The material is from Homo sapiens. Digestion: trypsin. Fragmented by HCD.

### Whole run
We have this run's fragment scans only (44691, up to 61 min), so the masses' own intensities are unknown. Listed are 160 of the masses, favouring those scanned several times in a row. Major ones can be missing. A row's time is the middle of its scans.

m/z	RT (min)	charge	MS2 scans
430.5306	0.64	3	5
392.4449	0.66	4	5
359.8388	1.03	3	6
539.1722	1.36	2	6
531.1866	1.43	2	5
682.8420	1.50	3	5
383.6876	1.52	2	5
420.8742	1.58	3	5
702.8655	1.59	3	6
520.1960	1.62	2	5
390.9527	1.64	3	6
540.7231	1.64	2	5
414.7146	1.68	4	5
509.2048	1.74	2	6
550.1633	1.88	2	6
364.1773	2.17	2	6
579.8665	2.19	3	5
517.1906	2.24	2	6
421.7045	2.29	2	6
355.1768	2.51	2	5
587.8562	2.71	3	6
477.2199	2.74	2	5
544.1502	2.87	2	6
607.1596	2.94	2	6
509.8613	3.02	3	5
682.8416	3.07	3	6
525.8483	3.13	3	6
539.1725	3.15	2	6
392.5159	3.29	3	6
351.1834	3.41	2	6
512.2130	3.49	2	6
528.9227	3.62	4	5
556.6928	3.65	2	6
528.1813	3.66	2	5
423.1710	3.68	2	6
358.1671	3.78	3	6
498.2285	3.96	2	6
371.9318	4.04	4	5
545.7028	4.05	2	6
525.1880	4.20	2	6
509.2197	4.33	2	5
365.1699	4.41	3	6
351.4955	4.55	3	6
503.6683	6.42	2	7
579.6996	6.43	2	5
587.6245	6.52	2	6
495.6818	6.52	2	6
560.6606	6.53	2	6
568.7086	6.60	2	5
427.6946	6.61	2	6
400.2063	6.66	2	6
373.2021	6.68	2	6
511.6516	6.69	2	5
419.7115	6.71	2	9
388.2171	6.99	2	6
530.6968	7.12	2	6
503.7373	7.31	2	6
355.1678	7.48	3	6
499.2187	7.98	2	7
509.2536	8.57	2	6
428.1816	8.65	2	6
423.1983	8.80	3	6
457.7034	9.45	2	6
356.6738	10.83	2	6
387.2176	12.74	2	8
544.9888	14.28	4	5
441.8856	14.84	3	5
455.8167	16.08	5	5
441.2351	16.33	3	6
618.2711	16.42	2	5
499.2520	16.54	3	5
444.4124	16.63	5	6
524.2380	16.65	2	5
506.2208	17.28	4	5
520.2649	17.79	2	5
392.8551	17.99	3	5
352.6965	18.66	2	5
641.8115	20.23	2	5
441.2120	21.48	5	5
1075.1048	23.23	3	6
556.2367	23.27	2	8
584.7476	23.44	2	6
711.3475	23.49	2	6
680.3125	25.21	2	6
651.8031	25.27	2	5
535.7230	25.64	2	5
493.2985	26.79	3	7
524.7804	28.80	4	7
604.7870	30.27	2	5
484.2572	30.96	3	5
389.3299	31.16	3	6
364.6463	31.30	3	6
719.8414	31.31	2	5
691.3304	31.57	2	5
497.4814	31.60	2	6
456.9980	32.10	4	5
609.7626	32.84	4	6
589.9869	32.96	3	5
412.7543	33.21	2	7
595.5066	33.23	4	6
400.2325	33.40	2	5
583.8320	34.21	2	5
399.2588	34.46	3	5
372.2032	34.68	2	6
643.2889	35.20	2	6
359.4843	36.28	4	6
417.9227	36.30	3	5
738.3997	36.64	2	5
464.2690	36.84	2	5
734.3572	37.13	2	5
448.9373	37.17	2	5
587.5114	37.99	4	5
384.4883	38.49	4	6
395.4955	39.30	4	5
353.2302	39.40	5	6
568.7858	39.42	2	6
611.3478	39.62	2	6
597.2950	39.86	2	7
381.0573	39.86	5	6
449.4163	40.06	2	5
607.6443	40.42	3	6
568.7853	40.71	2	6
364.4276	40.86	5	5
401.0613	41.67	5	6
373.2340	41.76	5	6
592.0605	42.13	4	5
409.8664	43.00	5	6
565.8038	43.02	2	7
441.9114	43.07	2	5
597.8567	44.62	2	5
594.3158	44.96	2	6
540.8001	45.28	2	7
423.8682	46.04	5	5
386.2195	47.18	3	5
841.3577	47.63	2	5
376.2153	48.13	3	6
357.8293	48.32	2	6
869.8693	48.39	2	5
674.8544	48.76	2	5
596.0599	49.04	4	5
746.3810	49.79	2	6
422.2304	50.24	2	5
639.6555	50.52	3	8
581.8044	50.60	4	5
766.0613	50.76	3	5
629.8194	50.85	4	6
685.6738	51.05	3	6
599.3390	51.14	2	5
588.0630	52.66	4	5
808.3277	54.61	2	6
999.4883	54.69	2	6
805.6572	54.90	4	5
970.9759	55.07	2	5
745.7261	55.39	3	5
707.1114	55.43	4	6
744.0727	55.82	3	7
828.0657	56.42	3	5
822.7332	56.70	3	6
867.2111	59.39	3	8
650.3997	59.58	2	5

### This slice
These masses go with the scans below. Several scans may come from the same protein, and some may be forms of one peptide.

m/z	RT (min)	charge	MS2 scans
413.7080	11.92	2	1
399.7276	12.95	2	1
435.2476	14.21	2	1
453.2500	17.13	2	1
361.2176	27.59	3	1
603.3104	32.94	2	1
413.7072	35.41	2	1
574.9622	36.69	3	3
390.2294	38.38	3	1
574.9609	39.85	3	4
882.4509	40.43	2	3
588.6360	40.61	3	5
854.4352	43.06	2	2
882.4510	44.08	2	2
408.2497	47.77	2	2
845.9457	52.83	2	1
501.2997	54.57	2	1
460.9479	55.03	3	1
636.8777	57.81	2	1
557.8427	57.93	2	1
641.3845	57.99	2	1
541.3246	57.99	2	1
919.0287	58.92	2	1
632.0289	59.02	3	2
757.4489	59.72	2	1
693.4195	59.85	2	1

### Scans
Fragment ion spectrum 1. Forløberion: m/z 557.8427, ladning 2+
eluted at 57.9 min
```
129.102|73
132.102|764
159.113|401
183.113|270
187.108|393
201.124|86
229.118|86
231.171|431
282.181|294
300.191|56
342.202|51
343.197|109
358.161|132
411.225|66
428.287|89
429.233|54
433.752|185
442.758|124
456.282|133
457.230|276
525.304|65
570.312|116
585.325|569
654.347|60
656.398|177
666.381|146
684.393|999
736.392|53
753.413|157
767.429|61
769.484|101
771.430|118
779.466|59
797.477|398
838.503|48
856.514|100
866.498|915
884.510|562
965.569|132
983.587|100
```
ID: KVDIEVLSVL - 0.99
Source protein: Adenylosuccinate lyase (ADSL, P30566)
Peak labels: 684.393 is b6, 866.498 is b8-H2O, 132.102 is y1, 585.325 is b5, 884.510 is b8, 231.171 is y2, 159.113 is internal-SV-CO, 797.477 is b7, 187.108 is internal-SV, 457.230 is internal-VDIE, 183.113 is internal-LS-H2O, 433.752 is b8-H2O^2, 656.398 is a6, 666.381 is b6-H2O, 456.282 is b4, 358.161 is internal-DIE, 965.569 is b9-H2O, 442.758 is b8^2, 343.197 is b3, 769.484 is a7, 856.514 is a8, 983.587 is b9, 428.287 is a4, 201.124 is internal-LS, 229.118 is internal-DI, 779.466 is b7-H2O, 300.191 is y3-H2O, 429.233 is internal-EVLS, 342.202 is internal-IEV

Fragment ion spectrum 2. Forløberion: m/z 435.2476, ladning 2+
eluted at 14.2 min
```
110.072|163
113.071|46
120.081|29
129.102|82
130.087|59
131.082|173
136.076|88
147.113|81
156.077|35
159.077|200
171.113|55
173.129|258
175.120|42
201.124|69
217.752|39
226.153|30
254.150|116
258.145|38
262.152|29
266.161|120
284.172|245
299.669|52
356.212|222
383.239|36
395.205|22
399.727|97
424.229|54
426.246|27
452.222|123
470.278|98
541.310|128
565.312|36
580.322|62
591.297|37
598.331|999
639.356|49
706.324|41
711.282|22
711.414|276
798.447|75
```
ID: ASLGASVHK - 0.99
Source protein: Adenylosuccinate lyase (ADSL, P30566)
Peak labels: 598.331 is y6, 711.414 is y7, 173.129 is internal-SL-CO, 284.172 is y2, 356.212 is y7^2, 159.077 is b2, 131.082 is a2, 110.072 is Imm-H, 541.310 is y5, 266.161 is y2-H2O, 254.150 is b3-H2O, 399.727 is y8^2, 129.102 is y1-H2O, 147.113 is y1, 798.447 is y8, 201.124 is internal-SL, 580.322 is y6-H2O, 130.087 is y1-NH3, 171.113 is internal-LG, 299.669 is y6^2, 258.145 is internal-SLG, 383.239 is y3, 262.152 is y5-H2O^2, 395.205 is internal-ASVH

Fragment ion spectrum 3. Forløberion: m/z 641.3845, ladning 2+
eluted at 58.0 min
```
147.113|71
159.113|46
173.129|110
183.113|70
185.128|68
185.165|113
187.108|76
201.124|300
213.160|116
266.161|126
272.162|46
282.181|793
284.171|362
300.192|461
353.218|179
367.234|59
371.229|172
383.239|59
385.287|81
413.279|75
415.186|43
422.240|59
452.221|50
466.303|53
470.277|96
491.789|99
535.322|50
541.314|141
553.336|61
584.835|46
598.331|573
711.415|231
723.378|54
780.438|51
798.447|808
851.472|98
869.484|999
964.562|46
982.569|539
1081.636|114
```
Against scan 2, this peptide measures about 412.27 Da heavier. The peaks in common include scan 2's y1, y2, y3, y5, y6, y7 and y8.
ID: LSVLASLGASVHK - 0.99
Source protein: Adenylosuccinate lyase (ADSL, P30566)
Peak labels: 869.484 is y9, 798.447 is y8, 282.181 is b3-H2O, 598.331 is y6, 982.569 is y10, 300.192 is b3, 284.171 is y2, 201.124 is b2, 711.415 is y7, 371.229 is internal-SVLA, 541.314 is y5, 266.161 is y2-H2O, 213.160 is internal-VL, 1081.636 is y11, 185.165 is internal-VL-CO, 173.129 is a2, 491.789 is y10^2, 851.472 is y9-H2O, 470.277 is y4, 187.108 is internal-SV, 413.279 is b4, 147.113 is y1, 183.113 is b2-H2O, 185.128 is internal-LA, 553.336 is b6-H2O, 383.239 is y3, 466.303 is b5-H2O, 780.438 is y8-H2O, 159.113 is internal-SV-CO, 584.835 is y12^2, 964.562 is y10-H2O, 272.162 is internal-LAS

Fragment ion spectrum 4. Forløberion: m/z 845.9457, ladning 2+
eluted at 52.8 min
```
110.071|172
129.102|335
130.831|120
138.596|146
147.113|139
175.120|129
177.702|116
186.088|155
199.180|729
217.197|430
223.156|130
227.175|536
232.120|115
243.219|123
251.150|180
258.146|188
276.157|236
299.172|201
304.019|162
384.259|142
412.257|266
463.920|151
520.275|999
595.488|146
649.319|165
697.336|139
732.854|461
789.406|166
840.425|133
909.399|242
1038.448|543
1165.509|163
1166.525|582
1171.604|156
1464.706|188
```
ID: LLANLKEMEEPFEK - 0.99
Source protein: Adenylosuccinate lyase (ADSL, P30566)
Peak labels: 520.275 is y4, 199.180 is a2, 1166.525 is y9, 1038.448 is y8, 227.175 is b2, 732.854 is y12^2, 129.102 is y1-H2O, 412.257 is b4, 909.399 is y7, 276.157 is y2, 299.172 is internal-LAN, 1464.706 is y12, 258.146 is y2-H2O, 789.406 is y13^2, 649.319 is y5, 1171.604 is b10, 186.088 is internal-AN, 384.259 is a4, 147.113 is y1, 697.336 is y11^2

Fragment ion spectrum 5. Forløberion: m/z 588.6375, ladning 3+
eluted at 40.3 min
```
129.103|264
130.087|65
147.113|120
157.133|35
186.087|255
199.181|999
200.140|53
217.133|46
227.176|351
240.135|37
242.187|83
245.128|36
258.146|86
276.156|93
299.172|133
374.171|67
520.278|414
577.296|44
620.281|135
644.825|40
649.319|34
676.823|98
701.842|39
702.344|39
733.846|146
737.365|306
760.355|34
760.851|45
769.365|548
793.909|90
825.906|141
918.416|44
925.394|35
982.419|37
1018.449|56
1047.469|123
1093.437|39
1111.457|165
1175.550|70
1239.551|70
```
Relative to scan 4, the neutral mass is about 73.01 Da heavier. The peaks in common include that scan's b2, y1, y2, y4 and y5. Shifted by that mass, divided by the ion's charge: that scan's y8 to 1111.457, y9 to 1239.551, y11^2 to 733.846, y12^2 to 769.365, y13^2 to 825.906.
ID: LLANLKE(cam)M(ox)EEPFEK - 0.60; alternatively LLANLKEM(ox)E(cam)EPFEK - 0.10
Localization is not certain.
Source protein: Adenylosuccinate lyase (ADSL, P30566), if the peptide is right
Peak labels, taking the likeliest candidate: 199.181 is a2, 769.365 is y12^2, 520.278 is y4, 227.176 is b2, 737.365 is y12-CH4SO^2, 129.103 is y1-H2O, 186.087 is internal-AN, 1111.457 is y8, 733.846 is y11^2, 825.906 is y13^2, 620.281 is y9^2, 299.172 is internal-LAN, 1047.469 is y8-CH4SO, 147.113 is y1, 676.823 is y10^2, 276.156 is y2, 793.909 is y13-CH4SO^2, 258.146 is y2-H2O, 242.187 is internal-LK, 1239.551 is y9, 1175.550 is y9-CH4SO, 374.171 is internal-EPF, 130.087 is y1-NH3, 217.133 is internal-PF-CO, 760.851 is y12-NH3^2, 644.825 is y10-CH4SO^2, 702.344 is y11-CH4SO^2 iso1, 1093.437 is y8-H2O, 701.842 is y11-CH4SO^2, 245.128 is internal-PF, 925.394 is y7, 760.355 is y6-H2O, 649.319 is y5

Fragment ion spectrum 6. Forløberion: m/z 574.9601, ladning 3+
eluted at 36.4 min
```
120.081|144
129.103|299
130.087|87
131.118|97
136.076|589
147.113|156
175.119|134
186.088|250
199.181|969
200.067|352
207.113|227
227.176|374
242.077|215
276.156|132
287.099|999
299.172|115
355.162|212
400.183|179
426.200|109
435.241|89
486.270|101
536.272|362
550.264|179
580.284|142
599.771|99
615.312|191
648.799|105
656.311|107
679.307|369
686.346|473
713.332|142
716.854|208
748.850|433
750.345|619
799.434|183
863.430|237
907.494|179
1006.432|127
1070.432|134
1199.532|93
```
Relative to scan 4, this peptide measures about 31.98 Da heavier. Recurring here: that scan's b2, y1 and y2. Moved by the same mass, divided by the ion's charge: scan 4's y8 to 1070.432, y11^2 to 713.332, y12^2 to 748.850.
ID: LLANLKEM(ox)EEP(ox)FEK - 0.75
Source protein: Adenylosuccinate lyase (ADSL, P30566), if the peptide is right
Peak labels: 199.181 is a2, 748.850 is y12^2, 227.176 is b2, 536.272 is y4, 129.103 is y1-H2O, 716.854 is y12-CH4SO^2, 147.113 is y1, 120.081 is Imm-F, 713.332 is y11^2, 1070.432 is y8, 276.156 is y2, 1006.432 is y8-CH4SO, 299.172 is internal-LAN, 656.311 is y10^2, 599.771 is y9^2, 130.087 is y1-NH3

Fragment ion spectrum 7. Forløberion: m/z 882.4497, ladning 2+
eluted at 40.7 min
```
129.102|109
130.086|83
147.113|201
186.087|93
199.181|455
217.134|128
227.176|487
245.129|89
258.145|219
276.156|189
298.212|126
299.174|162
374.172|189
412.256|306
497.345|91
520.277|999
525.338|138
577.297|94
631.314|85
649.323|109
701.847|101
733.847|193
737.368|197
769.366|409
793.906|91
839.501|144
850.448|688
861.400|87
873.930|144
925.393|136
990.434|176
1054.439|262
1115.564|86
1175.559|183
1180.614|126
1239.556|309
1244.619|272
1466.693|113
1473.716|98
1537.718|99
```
Compared with scan 4, the neutral mass is about 73.01 Da heavier. Shared peaks include that scan's b2, b4, y1, y2, y4 and y5. Shifted by that mass, divided by the ion's charge: that scan's b10 to 1244.619, y9 to 1239.556, y11^2 to 733.847, y12 to 1537.718, y12^2 to 769.366.
ID: LLANLK(cam)EM(ox)EEPFEK - 0.85
Source protein: Adenylosuccinate lyase (ADSL, P30566)
Peak labels: 520.277 is y4, 850.448 is parent-CH4SO^2, 227.176 is b2, 199.181 is a2, 769.366 is y12^2, 1239.556 is y9, 412.256 is b4, 1244.619 is b10, 1054.439 is y8, 258.145 is y2-H2O, 147.113 is y1, 737.368 is y12-CH4SO^2, 733.847 is y11^2, 276.156 is y2, 374.172 is internal-EPF, 1175.559 is y9-CH4SO, 299.174 is internal-LAN, 839.501 is b7, 873.930 is parent-NH3^2, 525.338 is b5, 925.393 is y7, 217.134 is internal-PF-CO, 298.212 is b3, 1466.693 is y11, 649.323 is y5, 129.102 is y1-H2O, 701.847 is y11-CH4SO^2, 1537.718 is y12, 1473.716 is y12-CH4SO, 186.087 is internal-AN, 497.345 is a5, 245.129 is internal-PF, 861.400 is y7-CH4SO, 1115.564 is b9, 631.314 is y5-H2O, 130.086 is y1-NH3

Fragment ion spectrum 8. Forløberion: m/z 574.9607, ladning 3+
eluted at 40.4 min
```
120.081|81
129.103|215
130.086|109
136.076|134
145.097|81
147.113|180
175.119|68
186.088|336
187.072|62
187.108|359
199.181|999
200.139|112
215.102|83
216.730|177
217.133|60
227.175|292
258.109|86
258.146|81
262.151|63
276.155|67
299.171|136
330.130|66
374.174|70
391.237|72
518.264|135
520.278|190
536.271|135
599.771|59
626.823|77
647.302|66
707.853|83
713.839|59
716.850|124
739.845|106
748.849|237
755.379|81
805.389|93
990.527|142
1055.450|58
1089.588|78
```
ID: LLANLKEM(ox)EEP(ox)FEK - 0.40
Source protein: Adenylosuccinate lyase (ADSL, P30566), if the peptide is right
Peak labels: 199.181 is a2, 186.088 is internal-AN, 227.175 is b2, 748.849 is y12^2, 129.103 is y1-H2O, 147.113 is y1, 299.171 is internal-LAN, 536.271 is y4, 518.264 is y4-H2O, 716.850 is y12-CH4SO^2, 130.086 is y1-NH3, 739.845 is y12-H2O^2, 805.389 is y13^2, 120.081 is Imm-F, 258.146 is y2-H2O, 276.155 is y2, 647.302 is y5-H2O, 599.771 is y9^2

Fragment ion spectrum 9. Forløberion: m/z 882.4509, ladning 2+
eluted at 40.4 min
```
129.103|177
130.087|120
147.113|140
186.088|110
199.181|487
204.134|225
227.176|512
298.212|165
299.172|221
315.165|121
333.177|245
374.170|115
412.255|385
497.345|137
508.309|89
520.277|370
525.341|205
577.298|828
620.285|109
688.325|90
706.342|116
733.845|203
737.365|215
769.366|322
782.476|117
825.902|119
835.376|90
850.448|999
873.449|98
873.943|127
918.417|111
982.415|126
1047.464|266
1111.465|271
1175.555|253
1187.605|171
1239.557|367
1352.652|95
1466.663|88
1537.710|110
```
The same precursor as scan 7 and at about the same time. A modification may sit on another residue here, which would move the fragments between the two sites. Shared peaks include that scan's b4, b5, y1, y9, y11, y11^2, y12 and y12^2.
ID: LLANLKEM(ox)EEPFE(cam)K - 0.75
Source protein: Adenylosuccinate lyase (ADSL, P30566), if the peptide is right
Peak labels: 850.448 is parent-CH4SO^2, 577.298 is y4, 227.176 is b2, 199.181 is a2, 412.255 is b4, 1239.557 is y9, 769.366 is y12^2, 1111.465 is y8, 1047.464 is y8-CH4SO, 1175.555 is y9-CH4SO, 333.177 is y2, 299.172 is internal-LAN, 737.365 is y12-CH4SO^2, 525.341 is b5, 733.845 is y11^2, 129.103 is y1-H2O, 1187.605 is b10, 298.212 is b3, 147.113 is y1, 497.345 is a5, 873.943 is parent-NH3^2, 982.415 is y7, 315.165 is y2-H2O, 130.087 is y1-NH3, 825.902 is y13^2, 782.476 is b7, 706.342 is y5, 374.170 is internal-EPF, 918.417 is y7-CH4SO, 1537.710 is y12, 186.088 is internal-AN, 620.285 is y9^2, 873.449 is parent-H2O^2, 1352.652 is y10, 835.376 is y6, 688.325 is y5-H2O, 508.309 is b5-NH3, 1466.663 is y11

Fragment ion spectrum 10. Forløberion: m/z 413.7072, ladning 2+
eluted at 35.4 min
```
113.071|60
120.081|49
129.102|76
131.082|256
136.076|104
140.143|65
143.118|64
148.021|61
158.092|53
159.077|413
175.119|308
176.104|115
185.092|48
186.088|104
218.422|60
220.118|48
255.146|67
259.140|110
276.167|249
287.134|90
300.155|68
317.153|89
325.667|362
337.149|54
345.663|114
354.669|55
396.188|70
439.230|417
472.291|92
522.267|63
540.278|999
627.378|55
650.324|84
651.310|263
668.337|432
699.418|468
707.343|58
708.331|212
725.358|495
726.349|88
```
ID: TGQTYTR - 0.99
Source protein: Adenylosuccinate lyase (ADSL, P30566)
Peak labels: 540.278 is y4, 725.358 is y6, 668.337 is y5, 439.230 is y3, 159.077 is b2, 325.667 is y5-H2O^2, 175.119 is y1, 651.310 is y5-NH3, 131.082 is a2, 276.167 is y2, 708.331 is y6-NH3, 259.140 is a3, 136.076 is Imm-Y, 186.088 is internal-GQ, 287.134 is b3, 650.324 is y5-H2O, 522.267 is y4-H2O, 707.343 is y6-H2O, 354.669 is y6-NH3^2, 158.092 is y1-NH3

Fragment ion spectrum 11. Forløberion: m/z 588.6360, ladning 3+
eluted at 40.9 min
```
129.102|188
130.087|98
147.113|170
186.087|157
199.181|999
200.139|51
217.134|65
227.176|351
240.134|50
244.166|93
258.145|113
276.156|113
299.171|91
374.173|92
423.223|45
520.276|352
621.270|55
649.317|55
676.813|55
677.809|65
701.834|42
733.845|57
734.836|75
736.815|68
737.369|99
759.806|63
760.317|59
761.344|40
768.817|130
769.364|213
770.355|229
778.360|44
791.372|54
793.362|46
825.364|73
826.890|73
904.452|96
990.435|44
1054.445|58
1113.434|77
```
The same neutral mass as scan 7, at another charge and at about the same time. The peaks in common include scan 7's b2, y1, y2, y4, y5, y8, y11^2 and y12^2.
ID: LLANLK(cam)EM(ox)EEPFEK - 0.65; alternatively LLANLKE(cam)M(ox)EEPFEK - 0.05
Localization is not certain.
Source protein: Adenylosuccinate lyase (ADSL, P30566), if the peptide is right
Peak labels, taking the likeliest candidate: 199.181 is a2, 520.276 is y4, 227.176 is b2, 769.364 is y12^2, 129.102 is y1-H2O, 147.113 is y1, 186.087 is internal-AN, 258.145 is y2-H2O, 276.156 is y2, 737.369 is y12-CH4SO^2, 130.087 is y1-NH3, 374.173 is internal-EPF, 299.171 is internal-LAN, 1054.445 is y8, 733.845 is y11^2, 649.317 is y5, 423.223 is y3, 990.435 is y8-CH4SO, 778.360 is y6, 761.344 is y6-NH3

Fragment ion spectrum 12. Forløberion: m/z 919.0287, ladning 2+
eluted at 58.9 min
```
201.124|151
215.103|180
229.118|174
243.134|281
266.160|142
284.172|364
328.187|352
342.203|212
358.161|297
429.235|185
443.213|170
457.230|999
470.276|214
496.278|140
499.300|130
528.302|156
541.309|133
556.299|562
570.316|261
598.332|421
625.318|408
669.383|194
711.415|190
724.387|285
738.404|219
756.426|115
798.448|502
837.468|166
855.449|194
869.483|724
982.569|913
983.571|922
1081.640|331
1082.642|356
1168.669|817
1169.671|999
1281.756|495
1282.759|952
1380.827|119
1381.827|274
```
Relative to scan 3, this peptide measures about 555.29 Da heavier. The peaks in common include scan 3's y4, y5, y6, y7, y8, y9, y10 and y11.
ID: VDIEVLSVLASLGASVHK - 0.99
Source protein: Adenylosuccinate lyase (ADSL, P30566)
Peak labels: 1169.671 is y12 iso1, 457.230 is b4, 983.571 is y10 iso1, 982.569 is y10, 1168.669 is y12, 869.483 is y9, 556.299 is b5, 798.448 is y8, 1281.756 is y13, 598.332 is y6, 284.172 is y2, 1082.642 is y11 iso1, 328.187 is b3, 1081.640 is y11, 358.161 is internal-DIE, 243.134 is internal-IE, 738.404 is b7-H2O, 470.276 is y4, 342.203 is internal-IEV, 669.383 is b6, 711.415 is y7, 429.235 is a4, 215.103 is b2, 229.118 is internal-DI, 837.468 is b8-H2O, 528.302 is a5, 201.124 is internal-LS, 266.160 is y2-H2O, 541.309 is y5, 1380.827 is y14

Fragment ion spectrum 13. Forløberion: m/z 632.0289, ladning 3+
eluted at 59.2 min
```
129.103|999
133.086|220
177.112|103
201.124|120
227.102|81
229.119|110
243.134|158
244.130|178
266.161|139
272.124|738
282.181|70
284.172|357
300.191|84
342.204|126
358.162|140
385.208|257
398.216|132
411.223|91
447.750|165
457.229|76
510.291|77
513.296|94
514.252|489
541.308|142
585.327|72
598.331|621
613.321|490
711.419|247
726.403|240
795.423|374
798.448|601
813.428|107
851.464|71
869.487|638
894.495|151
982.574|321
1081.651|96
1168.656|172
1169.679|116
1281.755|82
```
Relative to scan 12, this peptide measures about 57.02 Da heavier. The peaks in common include scan 12's y2, y5, y6, y7, y8, y9, y10 and y13. Moved by the same mass: that scan's b2 to 272.124, b3 to 385.208, b4 to 514.252, b5 to 613.321, b6 to 726.403.
ID: (cam)-VDIEVLSVLASLGASVHK - 0.70
Source protein: Adenylosuccinate lyase (ADSL, P30566), if the peptide is right
Peak labels: 129.103 is a1, 272.124 is b2, 869.487 is y9, 598.331 is y6, 798.448 is y8, 613.321 is b5, 514.252 is b4, 795.423 is b7-H2O, 284.172 is y2, 982.574 is y10, 385.208 is b3, 711.419 is y7, 726.403 is b6, 244.130 is a2, 243.134 is internal-IE, 894.495 is b8-H2O, 541.308 is y5, 358.162 is internal-DIE, 266.161 is y2-H2O, 342.204 is internal-IEV, 201.124 is internal-LS, 229.119 is internal-DI, 813.428 is b7, 300.191 is internal-VLS, 1281.755 is y13, 457.229 is internal-DIEV, 585.327 is a5, 282.181 is internal-VLS-H2O

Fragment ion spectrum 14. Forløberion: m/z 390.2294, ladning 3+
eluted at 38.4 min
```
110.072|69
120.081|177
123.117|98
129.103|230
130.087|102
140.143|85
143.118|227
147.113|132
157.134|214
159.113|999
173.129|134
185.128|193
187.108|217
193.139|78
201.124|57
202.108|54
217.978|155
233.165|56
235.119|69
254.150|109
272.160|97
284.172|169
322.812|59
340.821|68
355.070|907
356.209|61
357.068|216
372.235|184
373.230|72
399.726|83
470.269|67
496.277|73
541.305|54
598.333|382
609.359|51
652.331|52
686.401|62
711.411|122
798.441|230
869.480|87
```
Compared with scan 3, the neutral mass is about 113.09 Da lighter. The peaks in common include that scan's y1, y2, y4, y5, y6, y7, y8 and y9. Moved by the same mass: scan 3's b3 to 187.108 (b2 here).
ID: SVLASLGASVHK - 0.99
Source protein: Adenylosuccinate lyase (ADSL, P30566)
Peak labels: 159.113 is a2, 598.333 is y6, 798.441 is y8, 129.103 is y1-H2O, 187.108 is b2, 157.134 is internal-LA-CO, 185.128 is internal-LA, 284.172 is y2, 173.129 is internal-SL-CO, 147.113 is y1, 711.411 is y7, 254.150 is internal-LAS-H2O, 130.087 is y1-NH3, 272.160 is internal-LAS, 869.480 is y9, 399.726 is y8^2, 110.072 is Imm-H, 470.269 is y4, 356.209 is y7^2, 201.124 is internal-SL, 541.305 is y5

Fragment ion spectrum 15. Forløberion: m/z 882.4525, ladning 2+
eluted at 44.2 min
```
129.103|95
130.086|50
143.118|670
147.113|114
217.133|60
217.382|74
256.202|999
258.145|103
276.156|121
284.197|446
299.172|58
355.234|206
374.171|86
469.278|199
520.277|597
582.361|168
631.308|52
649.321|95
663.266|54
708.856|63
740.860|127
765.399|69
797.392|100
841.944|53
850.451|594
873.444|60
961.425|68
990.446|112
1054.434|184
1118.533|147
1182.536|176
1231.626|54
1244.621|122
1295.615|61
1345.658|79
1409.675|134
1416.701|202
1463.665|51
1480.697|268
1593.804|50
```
The same precursor as scan 7, but 4 min later. A modification may sit on another residue here, which would move the fragments between the two sites. The peaks in common include that scan's b10, y1, y2, y4, y5 and y8.
ID: (cam)-LLANLKEM(ox)EEPFEK - 0.85
Source protein: Adenylosuccinate lyase (ADSL, P30566)
Peak labels: 256.202 is a2, 143.118 is a1, 520.277 is y4, 850.451 is parent-CH4SO^2, 284.197 is b2, 1480.697 is y12, 355.234 is b3, 1416.701 is y12-CH4SO, 469.278 is b4, 1054.434 is y8, 1182.536 is y9, 582.361 is b5, 1118.533 is y9-CH4SO, 1409.675 is y11, 740.860 is y12^2, 1244.621 is b10, 276.156 is y2, 147.113 is y1, 990.446 is y8-CH4SO, 258.145 is y2-H2O, 797.392 is y13^2, 129.103 is y1-H2O, 649.321 is y5, 374.171 is internal-EPF, 1345.658 is y11-CH4SO, 765.399 is y13-CH4SO^2, 708.856 is y12-CH4SO^2, 1295.615 is y10, 873.444 is parent-H2O^2, 299.172 is internal-LAN, 1231.626 is y10-CH4SO, 631.308 is y5-H2O, 1463.665 is y12-NH3, 130.086 is y1-NH3

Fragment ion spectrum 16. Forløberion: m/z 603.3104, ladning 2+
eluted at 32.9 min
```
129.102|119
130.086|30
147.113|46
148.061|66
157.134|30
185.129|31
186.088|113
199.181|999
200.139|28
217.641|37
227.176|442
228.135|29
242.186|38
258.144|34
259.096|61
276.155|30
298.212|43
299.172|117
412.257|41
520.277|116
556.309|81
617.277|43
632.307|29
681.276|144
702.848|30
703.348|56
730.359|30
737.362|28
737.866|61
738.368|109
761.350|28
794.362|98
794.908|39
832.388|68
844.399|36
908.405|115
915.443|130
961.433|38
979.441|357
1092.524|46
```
Compared with scan 7, the neutral mass is about 558.28 Da lighter. Shared peaks include scan 7's b2, b3 and b4. Moved by the same mass: scan 7's y9 to 681.276 (y5 here), y11 to 908.405 (y7 here), y12 to 979.441 (y8 here).
ID: LLANLKEM(ox)EE - 0.99
Source protein: Adenylosuccinate lyase (ADSL, P30566)
Peak labels: 199.181 is a2, 227.176 is b2, 979.441 is y8, 681.276 is y5, 915.443 is y8-CH4SO, 299.172 is internal-LAN, 908.405 is y7, 186.088 is internal-AN, 794.362 is y6, 148.061 is y1, 259.096 is y2-H2O, 1092.524 is y9, 617.277 is y5-CH4SO, 298.212 is b3, 412.257 is b4, 961.433 is y8-H2O, 242.186 is internal-LK, 258.144 is internal-KE, 185.129 is internal-LA, 730.359 is y6-CH4SO, 157.134 is internal-LA-CO, 228.135 is internal-NL, 200.139 is internal-NL-CO

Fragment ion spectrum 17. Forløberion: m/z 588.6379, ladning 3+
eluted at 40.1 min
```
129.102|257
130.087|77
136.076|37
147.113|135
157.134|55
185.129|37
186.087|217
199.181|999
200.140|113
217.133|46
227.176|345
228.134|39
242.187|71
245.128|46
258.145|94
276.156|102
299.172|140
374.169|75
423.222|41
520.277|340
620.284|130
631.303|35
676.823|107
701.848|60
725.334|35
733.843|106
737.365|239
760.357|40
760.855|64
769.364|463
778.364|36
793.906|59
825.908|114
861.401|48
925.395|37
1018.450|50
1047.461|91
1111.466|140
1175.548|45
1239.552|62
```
Same neutral mass as scan 15, at another charge, but 4 min earlier. A modification may sit on another residue here, which would move the fragments between the two sites. Shared peaks include that scan's y1, y2 and y4.
ID: LLANLKE(cam)M(ox)EEPFEK - 0.70; alternatively LLANLK(cam)EM(ox)EEPFEK - 0.05
Localization is not certain.
Source protein: Adenylosuccinate lyase (ADSL, P30566), if the peptide is right
Peak labels, taking the likeliest candidate: 199.181 is a2, 769.364 is y12^2, 227.176 is b2, 520.277 is y4, 129.102 is y1-H2O, 737.365 is y12-CH4SO^2, 186.087 is internal-AN, 1111.466 is y8, 299.172 is internal-LAN, 147.113 is y1, 620.284 is y9^2, 825.908 is y13^2, 200.140 is internal-NL-CO, 676.823 is y10^2, 733.843 is y11^2, 276.156 is y2, 258.145 is y2-H2O, 1047.461 is y8-CH4SO, 130.087 is y1-NH3, 374.169 is internal-EPF, 242.187 is internal-LK, 760.855 is y12-NH3^2, 1239.552 is y9, 701.848 is y11-CH4SO^2, 793.906 is y13-CH4SO^2, 157.134 is internal-LA-CO, 861.401 is y7-CH4SO, 245.128 is internal-PF, 217.133 is internal-PF-CO, 423.222 is y3, 760.357 is y6-H2O, 228.134 is internal-NL, 185.129 is internal-LA, 925.395 is y7, 778.364 is y6, 631.303 is y5-H2O, 725.334 is y11-NH3^2

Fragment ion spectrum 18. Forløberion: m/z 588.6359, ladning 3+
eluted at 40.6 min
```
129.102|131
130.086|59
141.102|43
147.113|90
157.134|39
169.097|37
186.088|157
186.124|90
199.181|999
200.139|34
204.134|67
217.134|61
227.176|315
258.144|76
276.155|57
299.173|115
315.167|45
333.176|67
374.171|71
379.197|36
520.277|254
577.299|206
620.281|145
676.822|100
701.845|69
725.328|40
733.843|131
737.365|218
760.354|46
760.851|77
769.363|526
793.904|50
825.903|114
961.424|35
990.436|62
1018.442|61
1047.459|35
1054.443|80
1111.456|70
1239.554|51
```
ID: LLANLK(cam)EM(ox)EEPFEK - 0.35; alternatively LLANLKE(cam)M(ox)EEPFEK - 0.25
Localization is not certain.
Source protein: Adenylosuccinate lyase (ADSL, P30566), if the peptide is right
Peak labels, taking the likeliest candidate: 199.181 is a2, 769.363 is y12^2, 227.176 is b2, 520.277 is y4, 737.365 is y12-CH4SO^2, 186.088 is internal-AN, 620.281 is y9^2, 733.843 is y11^2, 129.102 is y1-H2O, 299.173 is internal-LAN, 825.903 is y13^2, 676.822 is y10^2, 147.113 is y1, 1054.443 is y8, 760.851 is y12-NH3^2, 258.144 is y2-H2O, 374.171 is internal-EPF, 701.845 is y11-CH4SO^2, 990.436 is y8-CH4SO, 130.086 is y1-NH3, 276.155 is y2, 1239.554 is y9, 793.904 is y13-CH4SO^2, 760.354 is y6-H2O, 315.167 is internal-K(cam)E, 725.328 is y11-NH3^2

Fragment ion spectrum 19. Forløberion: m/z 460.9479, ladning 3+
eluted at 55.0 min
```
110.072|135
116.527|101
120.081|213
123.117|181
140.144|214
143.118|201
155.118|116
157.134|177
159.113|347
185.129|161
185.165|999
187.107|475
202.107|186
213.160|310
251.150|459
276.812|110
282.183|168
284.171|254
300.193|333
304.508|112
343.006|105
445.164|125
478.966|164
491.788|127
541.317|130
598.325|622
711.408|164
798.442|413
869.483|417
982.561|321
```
Relative to scan 3, the neutral mass is about 99.07 Da heavier. The peaks in common include scan 3's y2, y5, y6, y7, y8, y9, y10 and y10^2. Shifted by that mass: scan 3's b2 to 300.193 (b3 here).
ID: VLSVLASLGASVHK - 0.99
Source protein: Adenylosuccinate lyase (ADSL, P30566)
Peak labels: 185.165 is a2, 598.325 is y6, 187.107 is internal-SV, 869.483 is y9, 798.442 is y8, 159.113 is internal-SV-CO, 300.193 is b3, 982.561 is y10, 213.160 is b2, 284.171 is y2, 157.134 is internal-LA-CO, 282.183 is b3-H2O, 711.408 is y7, 185.129 is internal-LA, 110.072 is Imm-H, 541.317 is y5, 491.788 is y10^2

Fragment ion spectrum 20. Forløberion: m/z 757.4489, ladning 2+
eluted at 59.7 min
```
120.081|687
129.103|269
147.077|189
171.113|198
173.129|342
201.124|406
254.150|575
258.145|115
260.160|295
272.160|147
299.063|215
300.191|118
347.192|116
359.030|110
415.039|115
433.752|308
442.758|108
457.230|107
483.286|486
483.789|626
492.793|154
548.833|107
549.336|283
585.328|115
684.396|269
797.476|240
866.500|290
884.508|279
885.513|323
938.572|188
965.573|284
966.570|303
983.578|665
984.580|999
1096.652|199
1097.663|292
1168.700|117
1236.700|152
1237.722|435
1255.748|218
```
Relative to scan 1, the neutral mass is about 399.21 Da heavier. Shared peaks include scan 1's b5, b6, b7, b8, b8^2 and b9.
ID: KVDIEVLSVLASLGA - 0.99
Source protein: Adenylosuccinate lyase (ADSL, P30566)
Peak labels: 983.578 is b9, 254.150 is internal-LAS-H2O, 483.286 is b9-H2O^2, 201.124 is internal-LS, 173.129 is internal-LS-CO, 433.752 is b8-H2O^2, 966.570 is b9-H2O iso1, 260.160 is y3, 866.500 is b8-H2O, 965.573 is b9-H2O, 884.508 is b8, 684.396 is b6, 797.476 is b7, 1096.652 is b10, 171.113 is internal-LG, 147.077 is y2, 272.160 is internal-LAS, 300.191 is internal-VLS, 347.192 is y4, 258.145 is internal-SLG, 585.328 is b5, 442.758 is b8^2, 457.230 is internal-VDIE, 548.833 is b10^2

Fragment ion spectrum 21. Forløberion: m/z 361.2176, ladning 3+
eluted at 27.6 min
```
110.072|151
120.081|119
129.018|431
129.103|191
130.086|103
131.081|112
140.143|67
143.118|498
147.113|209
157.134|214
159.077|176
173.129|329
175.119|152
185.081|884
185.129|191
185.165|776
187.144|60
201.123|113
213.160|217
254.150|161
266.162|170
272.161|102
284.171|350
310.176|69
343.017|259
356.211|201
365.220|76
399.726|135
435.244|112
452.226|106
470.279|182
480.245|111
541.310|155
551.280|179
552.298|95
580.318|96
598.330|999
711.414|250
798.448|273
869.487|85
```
Relative to scan 14, the neutral mass is about 87.04 Da lighter. Shared peaks include scan 14's y2, y5, y6, y7, y7^2, y8, y8^2 and y9.
ID: VLASLGASVHK - 0.99
Source protein: Adenylosuccinate lyase (ADSL, P30566)
Peak labels: 598.330 is y6, 185.165 is a2, 284.171 is y2, 173.129 is internal-SL-CO, 798.448 is y8, 711.414 is y7, 213.160 is b2, 157.134 is internal-LA-CO, 147.113 is y1, 356.211 is y7^2, 185.129 is internal-LA, 129.103 is y1-H2O, 159.077 is internal-AS, 266.162 is y2-H2O, 254.150 is internal-LAS-H2O, 541.310 is y5, 110.072 is Imm-H, 399.726 is y8^2, 201.123 is internal-SL, 131.081 is internal-AS-CO, 435.244 is y9^2, 130.086 is y1-NH3, 272.161 is internal-LAS, 580.318 is y6-H2O, 869.487 is y9

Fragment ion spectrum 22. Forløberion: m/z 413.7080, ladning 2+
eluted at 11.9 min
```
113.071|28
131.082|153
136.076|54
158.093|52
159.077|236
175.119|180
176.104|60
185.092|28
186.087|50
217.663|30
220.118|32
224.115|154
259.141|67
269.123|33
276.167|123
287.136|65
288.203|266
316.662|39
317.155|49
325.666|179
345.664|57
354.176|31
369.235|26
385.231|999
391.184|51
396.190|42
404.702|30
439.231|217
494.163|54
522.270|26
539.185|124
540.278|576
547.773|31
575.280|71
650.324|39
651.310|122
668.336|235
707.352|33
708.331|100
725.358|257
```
Same precursor as scan 10, but 23 min earlier. Recurring here: that scan's b2, b3, y1, y2, y3, y4, y5 and y6.
ID: TGQTYTR - 0.99
Source protein: Adenylosuccinate lyase (ADSL, P30566)
Peak labels: 540.278 is y4, 725.358 is y6, 159.077 is b2, 668.336 is y5, 439.231 is y3, 175.119 is y1, 325.666 is y5-H2O^2, 131.082 is a2, 276.167 is y2, 651.310 is y5-NH3, 708.331 is y6-NH3, 259.141 is a3, 287.136 is b3, 136.076 is Imm-Y, 158.093 is y1-NH3, 186.087 is internal-GQ, 650.324 is y5-H2O, 269.123 is b3-H2O, 707.352 is y6-H2O, 354.176 is y6-H2O^2, 404.702 is parent-H2O^2, 522.270 is y4-H2O

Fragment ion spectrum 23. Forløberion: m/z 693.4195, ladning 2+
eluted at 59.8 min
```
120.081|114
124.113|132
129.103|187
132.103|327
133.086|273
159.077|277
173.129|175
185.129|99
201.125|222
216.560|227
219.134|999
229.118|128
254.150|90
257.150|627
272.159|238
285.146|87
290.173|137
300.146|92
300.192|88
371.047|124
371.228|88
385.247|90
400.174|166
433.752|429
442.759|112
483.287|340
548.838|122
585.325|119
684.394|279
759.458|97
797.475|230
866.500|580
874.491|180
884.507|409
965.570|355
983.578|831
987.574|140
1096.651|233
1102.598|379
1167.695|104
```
Relative to scan 20, this peptide measures about 128.06 Da lighter. The peaks in common include that scan's b5, b6, b7, b8, b8^2, b9, b10 and b10^2. Moved by the same mass: that scan's y3 to 132.103 (y1 here), y4 to 219.134 (y2 here).
ID: KVDIEVLSVLASL - 0.99
Source protein: Adenylosuccinate lyase (ADSL, P30566)
Peak labels: 219.134 is y2, 983.578 is b9, 866.500 is b8-H2O, 433.752 is b8-H2O^2, 884.507 is b8, 965.570 is b9-H2O, 483.287 is b9-H2O^2, 132.103 is y1, 684.394 is b6, 159.077 is internal-AS, 272.159 is y3-H2O, 1096.651 is b10, 797.475 is b7, 201.125 is y2-H2O, 290.173 is y3, 229.118 is internal-DI, 548.838 is b10^2, 585.325 is b5, 442.759 is b8^2, 1167.695 is b11, 185.129 is internal-LA, 385.247 is y4-H2O, 300.192 is internal-VLS, 371.228 is internal-SVLA

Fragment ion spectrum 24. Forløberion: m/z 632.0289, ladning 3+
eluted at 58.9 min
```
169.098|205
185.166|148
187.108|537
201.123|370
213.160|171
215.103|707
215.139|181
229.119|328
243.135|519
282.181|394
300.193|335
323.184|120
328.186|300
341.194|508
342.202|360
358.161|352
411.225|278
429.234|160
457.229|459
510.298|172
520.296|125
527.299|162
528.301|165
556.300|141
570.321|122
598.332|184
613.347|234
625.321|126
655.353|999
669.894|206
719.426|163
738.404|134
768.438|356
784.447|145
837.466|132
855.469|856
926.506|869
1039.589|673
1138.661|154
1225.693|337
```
Against scan 12, the neutral mass is about 57.02 Da heavier. The peaks in common include that scan's b2, b3, b4 and b5. Moved by the same mass: that scan's y2 to 341.194, y4 to 527.299, y5 to 598.332, y6 to 655.353, y7 to 768.438.
ID: VDIEVLSVLASLGASVH(cam)K - 0.60; alternatively VDIEVLSVLASLGASVHK(cam) - 0.10
Localization is not certain.
Source protein: Adenylosuccinate lyase (ADSL, P30566), if the peptide is right
Peak labels, taking the likeliest candidate: 655.353 is y6, 926.506 is y9, 215.103 is b2, 187.108 is a2, 243.135 is internal-IE, 341.194 is y2, 457.229 is b4, 201.123 is internal-LS, 342.202 is internal-IEV, 768.438 is y7, 358.161 is internal-DIE, 1225.693 is y12, 300.193 is a3, 229.119 is internal-DI, 328.186 is b3, 613.347 is y12^2, 669.894 is y13^2, 598.332 is y5, 215.139 is internal-IE-CO, 213.160 is internal-VL, 528.301 is a5, 719.426 is y14^2, 527.299 is y4, 429.234 is a4, 1138.661 is y11, 185.166 is internal-VL-CO, 556.300 is b5, 738.404 is b7-H2O, 837.466 is b8-H2O, 520.296 is y10^2, 323.184 is y2-H2O

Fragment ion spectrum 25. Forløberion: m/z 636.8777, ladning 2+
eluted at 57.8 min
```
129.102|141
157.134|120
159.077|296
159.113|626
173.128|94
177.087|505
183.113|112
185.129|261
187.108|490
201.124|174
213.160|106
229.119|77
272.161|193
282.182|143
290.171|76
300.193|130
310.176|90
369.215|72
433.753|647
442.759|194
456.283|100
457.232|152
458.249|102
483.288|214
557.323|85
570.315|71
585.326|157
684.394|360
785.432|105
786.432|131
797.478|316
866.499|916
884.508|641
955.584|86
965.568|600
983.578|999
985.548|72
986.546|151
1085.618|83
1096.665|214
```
Against scan 23, this peptide measures about 113.08 Da lighter. Shared peaks include scan 23's b5, b6, b7, b8, b8^2, b9 and b10. Shifted by that mass: scan 23's y3 to 177.087 (y2 here).
ID: KVDIEVLSVLAS - 0.99
Source protein: Adenylosuccinate lyase (ADSL, P30566)
Peak labels: 983.578 is b9, 866.499 is b8-H2O, 433.753 is b8-H2O^2, 884.508 is b8, 159.113 is internal-SV-CO, 965.568 is b9-H2O, 177.087 is y2, 187.108 is internal-SV, 684.394 is b6, 797.478 is b7, 159.077 is y2-H2O, 185.129 is internal-LA, 1096.665 is b10, 483.288 is b9-H2O^2, 442.759 is b8^2, 272.161 is y3-H2O, 201.124 is internal-LS, 585.326 is b5, 457.232 is internal-VDIE, 282.182 is internal-VLS-H2O, 300.193 is internal-VLS, 157.134 is internal-LA-CO, 183.113 is internal-LS-H2O, 213.160 is internal-VL, 456.283 is b4, 173.128 is internal-LS-CO, 955.584 is a9, 229.119 is internal-DI, 290.171 is y3

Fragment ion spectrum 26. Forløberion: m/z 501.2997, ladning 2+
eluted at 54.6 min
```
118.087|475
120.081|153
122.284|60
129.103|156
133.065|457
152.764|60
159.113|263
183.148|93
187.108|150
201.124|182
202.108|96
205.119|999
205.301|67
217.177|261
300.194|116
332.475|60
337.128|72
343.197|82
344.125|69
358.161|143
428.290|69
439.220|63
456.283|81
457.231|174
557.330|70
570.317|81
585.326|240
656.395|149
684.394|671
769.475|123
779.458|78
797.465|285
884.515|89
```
Against scan 1, the neutral mass is about 113.09 Da lighter. Shared peaks include that scan's b3, b4, b5, b6 and b8. Shifted by that mass: that scan's y2 to 118.087 (y1 here).
ID: KVDIEVLSV - 0.99
Source protein: Adenylosuccinate lyase (ADSL, P30566)
Peak labels: 205.119 is y2, 684.394 is b6, 118.087 is y1, 585.326 is b5, 201.124 is internal-LS, 457.231 is internal-VDIE, 187.108 is y2-H2O, 656.395 is a6, 358.161 is internal-DIE, 300.194 is y3-H2O, 884.515 is b8, 343.197 is b3, 456.283 is b4, 557.330 is a5, 428.290 is a4

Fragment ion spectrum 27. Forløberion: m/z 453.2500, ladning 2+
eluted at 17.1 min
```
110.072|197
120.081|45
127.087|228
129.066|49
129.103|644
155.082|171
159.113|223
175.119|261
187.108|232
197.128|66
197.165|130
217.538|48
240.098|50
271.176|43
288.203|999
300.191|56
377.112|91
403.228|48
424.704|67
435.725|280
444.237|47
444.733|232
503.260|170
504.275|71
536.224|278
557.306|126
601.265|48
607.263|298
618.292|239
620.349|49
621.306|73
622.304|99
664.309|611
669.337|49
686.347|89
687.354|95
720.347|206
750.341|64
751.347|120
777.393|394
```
ID: KIC(cam)TDIR - 0.99
Source protein: Adenylosuccinate lyase (ADSL, P30566)
Peak labels: 288.203 is y2, 664.309 is y5, 777.393 is y6, 175.119 is y1, 618.292 is b5, 444.733 is parent-NH3^2, 503.260 is b4, 377.112 is internal-C(cam)TD, 504.275 is y4, 601.265 is b5-NH3, 403.228 is y3, 444.237 is parent-H2O^2, 271.176 is y2-NH3

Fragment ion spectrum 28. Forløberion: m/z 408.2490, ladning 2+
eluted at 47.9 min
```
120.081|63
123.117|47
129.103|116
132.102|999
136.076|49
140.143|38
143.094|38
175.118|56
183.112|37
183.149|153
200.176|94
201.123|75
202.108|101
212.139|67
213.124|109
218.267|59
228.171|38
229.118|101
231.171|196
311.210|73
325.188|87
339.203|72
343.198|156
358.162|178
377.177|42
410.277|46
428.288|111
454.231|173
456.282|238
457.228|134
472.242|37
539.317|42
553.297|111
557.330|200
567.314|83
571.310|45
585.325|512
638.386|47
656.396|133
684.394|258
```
Compared with scan 26, this peptide measures about 186.10 Da lighter. The peaks in common include scan 26's b3, b4, b5 and b6.
ID: KVDIEVL - 0.98
Source protein: Adenylosuccinate lyase (ADSL, P30566)
Peak labels: 132.102 is y1, 585.325 is b5, 684.394 is b6, 456.282 is b4, 557.330 is a5, 231.171 is y2, 358.162 is internal-DIE, 343.198 is b3, 457.228 is internal-VDIE, 656.396 is a6, 428.288 is a4, 229.118 is internal-DI, 200.176 is a2, 325.188 is b3-H2O, 567.314 is b5-H2O, 201.123 is internal-DI-CO, 228.171 is b2

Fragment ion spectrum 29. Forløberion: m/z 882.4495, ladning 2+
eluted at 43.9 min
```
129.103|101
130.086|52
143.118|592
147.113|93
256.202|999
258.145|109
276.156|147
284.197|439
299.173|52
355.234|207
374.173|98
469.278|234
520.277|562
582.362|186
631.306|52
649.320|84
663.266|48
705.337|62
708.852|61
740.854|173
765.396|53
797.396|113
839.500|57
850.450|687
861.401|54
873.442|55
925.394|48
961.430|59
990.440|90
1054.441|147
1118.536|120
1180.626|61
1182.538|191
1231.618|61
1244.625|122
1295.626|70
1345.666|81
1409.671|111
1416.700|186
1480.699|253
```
Same precursor as scan 7, but 3 min later. A modification may sit on another residue here, which would move the fragments between the two sites. Shared peaks include that scan's b7, b10, y1, y2, y4, y5, y7 and y8.
ID: (cam)-LLANLKEM(ox)EEPFEK - 0.85
Source protein: Adenylosuccinate lyase (ADSL, P30566)
Peak labels: 256.202 is a2, 850.450 is parent-CH4SO^2, 143.118 is a1, 520.277 is y4, 284.197 is b2, 1480.699 is y12, 469.278 is b4, 355.234 is b3, 1182.538 is y9, 582.362 is b5, 1416.700 is y12-CH4SO, 740.854 is y12^2, 276.156 is y2, 1054.441 is y8, 1244.625 is b10, 1118.536 is y9-CH4SO, 797.396 is y13^2, 1409.671 is y11, 258.145 is y2-H2O, 129.103 is y1-H2O, 374.173 is internal-EPF, 147.113 is y1, 990.440 is y8-CH4SO, 649.320 is y5, 1345.666 is y11-CH4SO, 1295.626 is y10, 705.337 is y11^2, 708.852 is y12-CH4SO^2, 1180.626 is b10-CH4SO, 1231.618 is y10-CH4SO, 839.500 is b7, 873.442 is parent-H2O^2, 861.401 is y7-CH4SO, 765.396 is y13-CH4SO^2, 130.086 is y1-NH3, 299.173 is internal-LAN, 631.306 is y5-H2O, 925.394 is y7

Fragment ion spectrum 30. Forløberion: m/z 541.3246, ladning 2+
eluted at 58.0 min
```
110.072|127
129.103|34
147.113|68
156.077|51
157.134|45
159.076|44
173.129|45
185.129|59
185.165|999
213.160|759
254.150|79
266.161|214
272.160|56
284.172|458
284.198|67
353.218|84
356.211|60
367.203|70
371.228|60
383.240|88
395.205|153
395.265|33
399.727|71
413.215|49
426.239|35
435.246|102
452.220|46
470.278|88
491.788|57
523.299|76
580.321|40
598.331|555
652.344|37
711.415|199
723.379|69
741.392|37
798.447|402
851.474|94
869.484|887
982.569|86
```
Same neutral mass as scan 21, in a different charge state, but 30 min later. Recurring here: scan 21's y2, y6, y7, y7^2, y8, y8^2, y9 and y9^2.
ID: VLASLGASVHK - 0.99
Source protein: Adenylosuccinate lyase (ADSL, P30566)
Peak labels: 185.165 is a2, 869.484 is y9, 213.160 is b2, 598.331 is y6, 284.172 is y2, 798.447 is y8, 266.161 is y2-H2O, 711.415 is y7, 395.205 is internal-ASVH, 110.072 is Imm-H, 435.246 is y9^2, 851.474 is y9-H2O, 470.278 is y4, 383.240 is y3, 982.569 is y10, 353.218 is b4-H2O, 254.150 is internal-LAS-H2O, 523.299 is y5-H2O, 399.727 is y8^2, 147.113 is y1, 284.198 is b3, 356.211 is y7^2, 371.228 is b4, 185.129 is internal-LA, 491.788 is y10^2, 272.160 is internal-LAS, 157.134 is internal-LA-CO, 159.076 is internal-AS, 580.321 is y6-H2O, 426.239 is y9-H2O^2, 129.103 is y1-H2O

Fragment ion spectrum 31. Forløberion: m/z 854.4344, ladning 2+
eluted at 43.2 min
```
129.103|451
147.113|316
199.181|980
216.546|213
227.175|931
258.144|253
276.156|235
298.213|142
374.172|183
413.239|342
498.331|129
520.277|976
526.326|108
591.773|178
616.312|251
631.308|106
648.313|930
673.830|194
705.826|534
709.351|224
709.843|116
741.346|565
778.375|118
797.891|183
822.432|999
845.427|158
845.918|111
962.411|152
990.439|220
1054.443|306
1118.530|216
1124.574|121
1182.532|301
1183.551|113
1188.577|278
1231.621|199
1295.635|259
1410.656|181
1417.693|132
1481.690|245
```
Against scan 29, this peptide measures about 56.03 Da lighter. Recurring here: scan 29's y1, y2, y4, y8, y9 and y10. Moved by the same mass: scan 29's b4 to 413.239, b5 to 526.326, b10 to 1188.577.
ID: LLAN(deam)LKEM(ox)EEPFEK - 0.99
Source protein: Adenylosuccinate lyase (ADSL, P30566)
Peak labels: 822.432 is parent-CH4SO^2, 199.181 is a2, 520.277 is y4, 227.175 is b2, 648.313 is y10^2, 741.346 is y12^2, 705.826 is y11^2, 129.103 is y1-H2O, 413.239 is b4, 147.113 is y1, 1054.443 is y8, 1182.532 is y9, 1188.577 is b10, 1295.635 is y10, 258.144 is y2-H2O, 616.312 is y10-CH4SO^2, 1481.690 is y12, 276.156 is y2, 709.351 is y12-CH4SO^2, 990.439 is y8-CH4SO, 1231.621 is y10-CH4SO, 673.830 is y11-CH4SO^2, 797.891 is y13^2, 374.172 is internal-EPF, 1410.656 is y11, 591.773 is y9^2, 845.427 is parent-H2O^2, 298.213 is b3, 1417.693 is y12-CH4SO, 498.331 is a5, 778.375 is y6, 845.918 is parent-NH3^2, 526.326 is b5, 631.308 is y5-H2O

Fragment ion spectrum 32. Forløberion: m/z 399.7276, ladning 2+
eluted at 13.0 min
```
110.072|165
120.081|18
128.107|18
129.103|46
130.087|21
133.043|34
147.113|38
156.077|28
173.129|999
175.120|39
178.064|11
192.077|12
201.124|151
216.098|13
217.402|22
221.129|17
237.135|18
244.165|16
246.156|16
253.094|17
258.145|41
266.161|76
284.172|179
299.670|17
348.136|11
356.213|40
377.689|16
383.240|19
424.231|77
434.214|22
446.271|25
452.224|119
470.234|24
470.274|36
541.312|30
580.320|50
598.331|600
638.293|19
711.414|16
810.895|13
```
Relative to scan 2, this peptide measures about 71.04 Da lighter. Shared peaks include that scan's y1, y2, y3, y5, y6, y6^2, y7 and y7^2.
ID: SLGASVHK - 0.99
Source protein: Adenylosuccinate lyase (ADSL, P30566)
Peak labels: 173.129 is a2, 598.331 is y6, 284.172 is y2, 110.072 is Imm-H, 201.124 is b2, 266.161 is y2-H2O, 580.320 is y6-H2O, 129.103 is y1-H2O, 258.145 is b3, 356.213 is y7^2, 147.113 is y1, 470.274 is y4, 541.312 is y5, 130.087 is y1-NH3, 383.240 is y3, 237.135 is internal-VH, 299.670 is y6^2, 711.414 is y7, 216.098 is internal-GAS

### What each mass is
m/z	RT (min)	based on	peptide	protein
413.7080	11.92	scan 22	TGQTYTR	ADSL
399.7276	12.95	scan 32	SLGASVHK	ADSL
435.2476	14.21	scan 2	ASLGASVHK	ADSL
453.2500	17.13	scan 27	KIC(cam)TDIR	ADSL
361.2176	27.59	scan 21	VLASLGASVHK	ADSL
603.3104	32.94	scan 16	LLANLKEM(ox)EE	ADSL
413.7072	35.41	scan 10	TGQTYTR	ADSL
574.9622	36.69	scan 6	LLANLKEM(ox)EEP(ox)FEK (uncertain)	ADSL, if the peptide is right
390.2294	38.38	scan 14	SVLASLGASVHK	ADSL
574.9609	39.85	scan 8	LLANLKEM(ox)EEP(ox)FEK (only a guess)	ADSL, if the peptide is right
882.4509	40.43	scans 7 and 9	LLANLK(cam)EM(ox)EEPFEK	ADSL
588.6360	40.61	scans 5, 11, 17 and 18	LLANLKE(cam)M(ox)EEPFEK (uncertain)	ADSL, if the peptide is right
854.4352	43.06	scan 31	LLAN(deam)LKEM(ox)EEPFEK	ADSL
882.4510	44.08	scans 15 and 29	(cam)-LLANLKEM(ox)EEPFEK	ADSL
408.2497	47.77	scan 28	KVDIEVL	ADSL
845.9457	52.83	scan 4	LLANLKEMEEPFEK	ADSL
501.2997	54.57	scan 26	KVDIEVLSV	ADSL
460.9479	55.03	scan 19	VLSVLASLGASVHK	ADSL
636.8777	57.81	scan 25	KVDIEVLSVLAS	ADSL
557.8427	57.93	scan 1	KVDIEVLSVL	ADSL
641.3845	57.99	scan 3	LSVLASLGASVHK	ADSL
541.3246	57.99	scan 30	VLASLGASVHK	ADSL
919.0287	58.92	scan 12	VDIEVLSVLASLGASVHK	ADSL
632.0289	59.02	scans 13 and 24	(cam)-VDIEVLSVLASLGASVHK (uncertain)	ADSL, if the peptide is right
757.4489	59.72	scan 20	KVDIEVLSVLASLGA	ADSL
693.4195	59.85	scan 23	KVDIEVLSVLASL	ADSL

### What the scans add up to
- Scans 1, 2, 3, 4, 7, 10, 12, 14, 15, 16, 19, 20, 21, 22, 23, 25, 26, 27, 28, 29, 30, 31 and 32: 17 peptides of Adenylosuccinate lyase (ADSL, P30566). These scans cover residues 239-284 of its 484 residues. Scans 5, 6, 8, 9, 11, 13, 17, 18 and 24 may belong here too.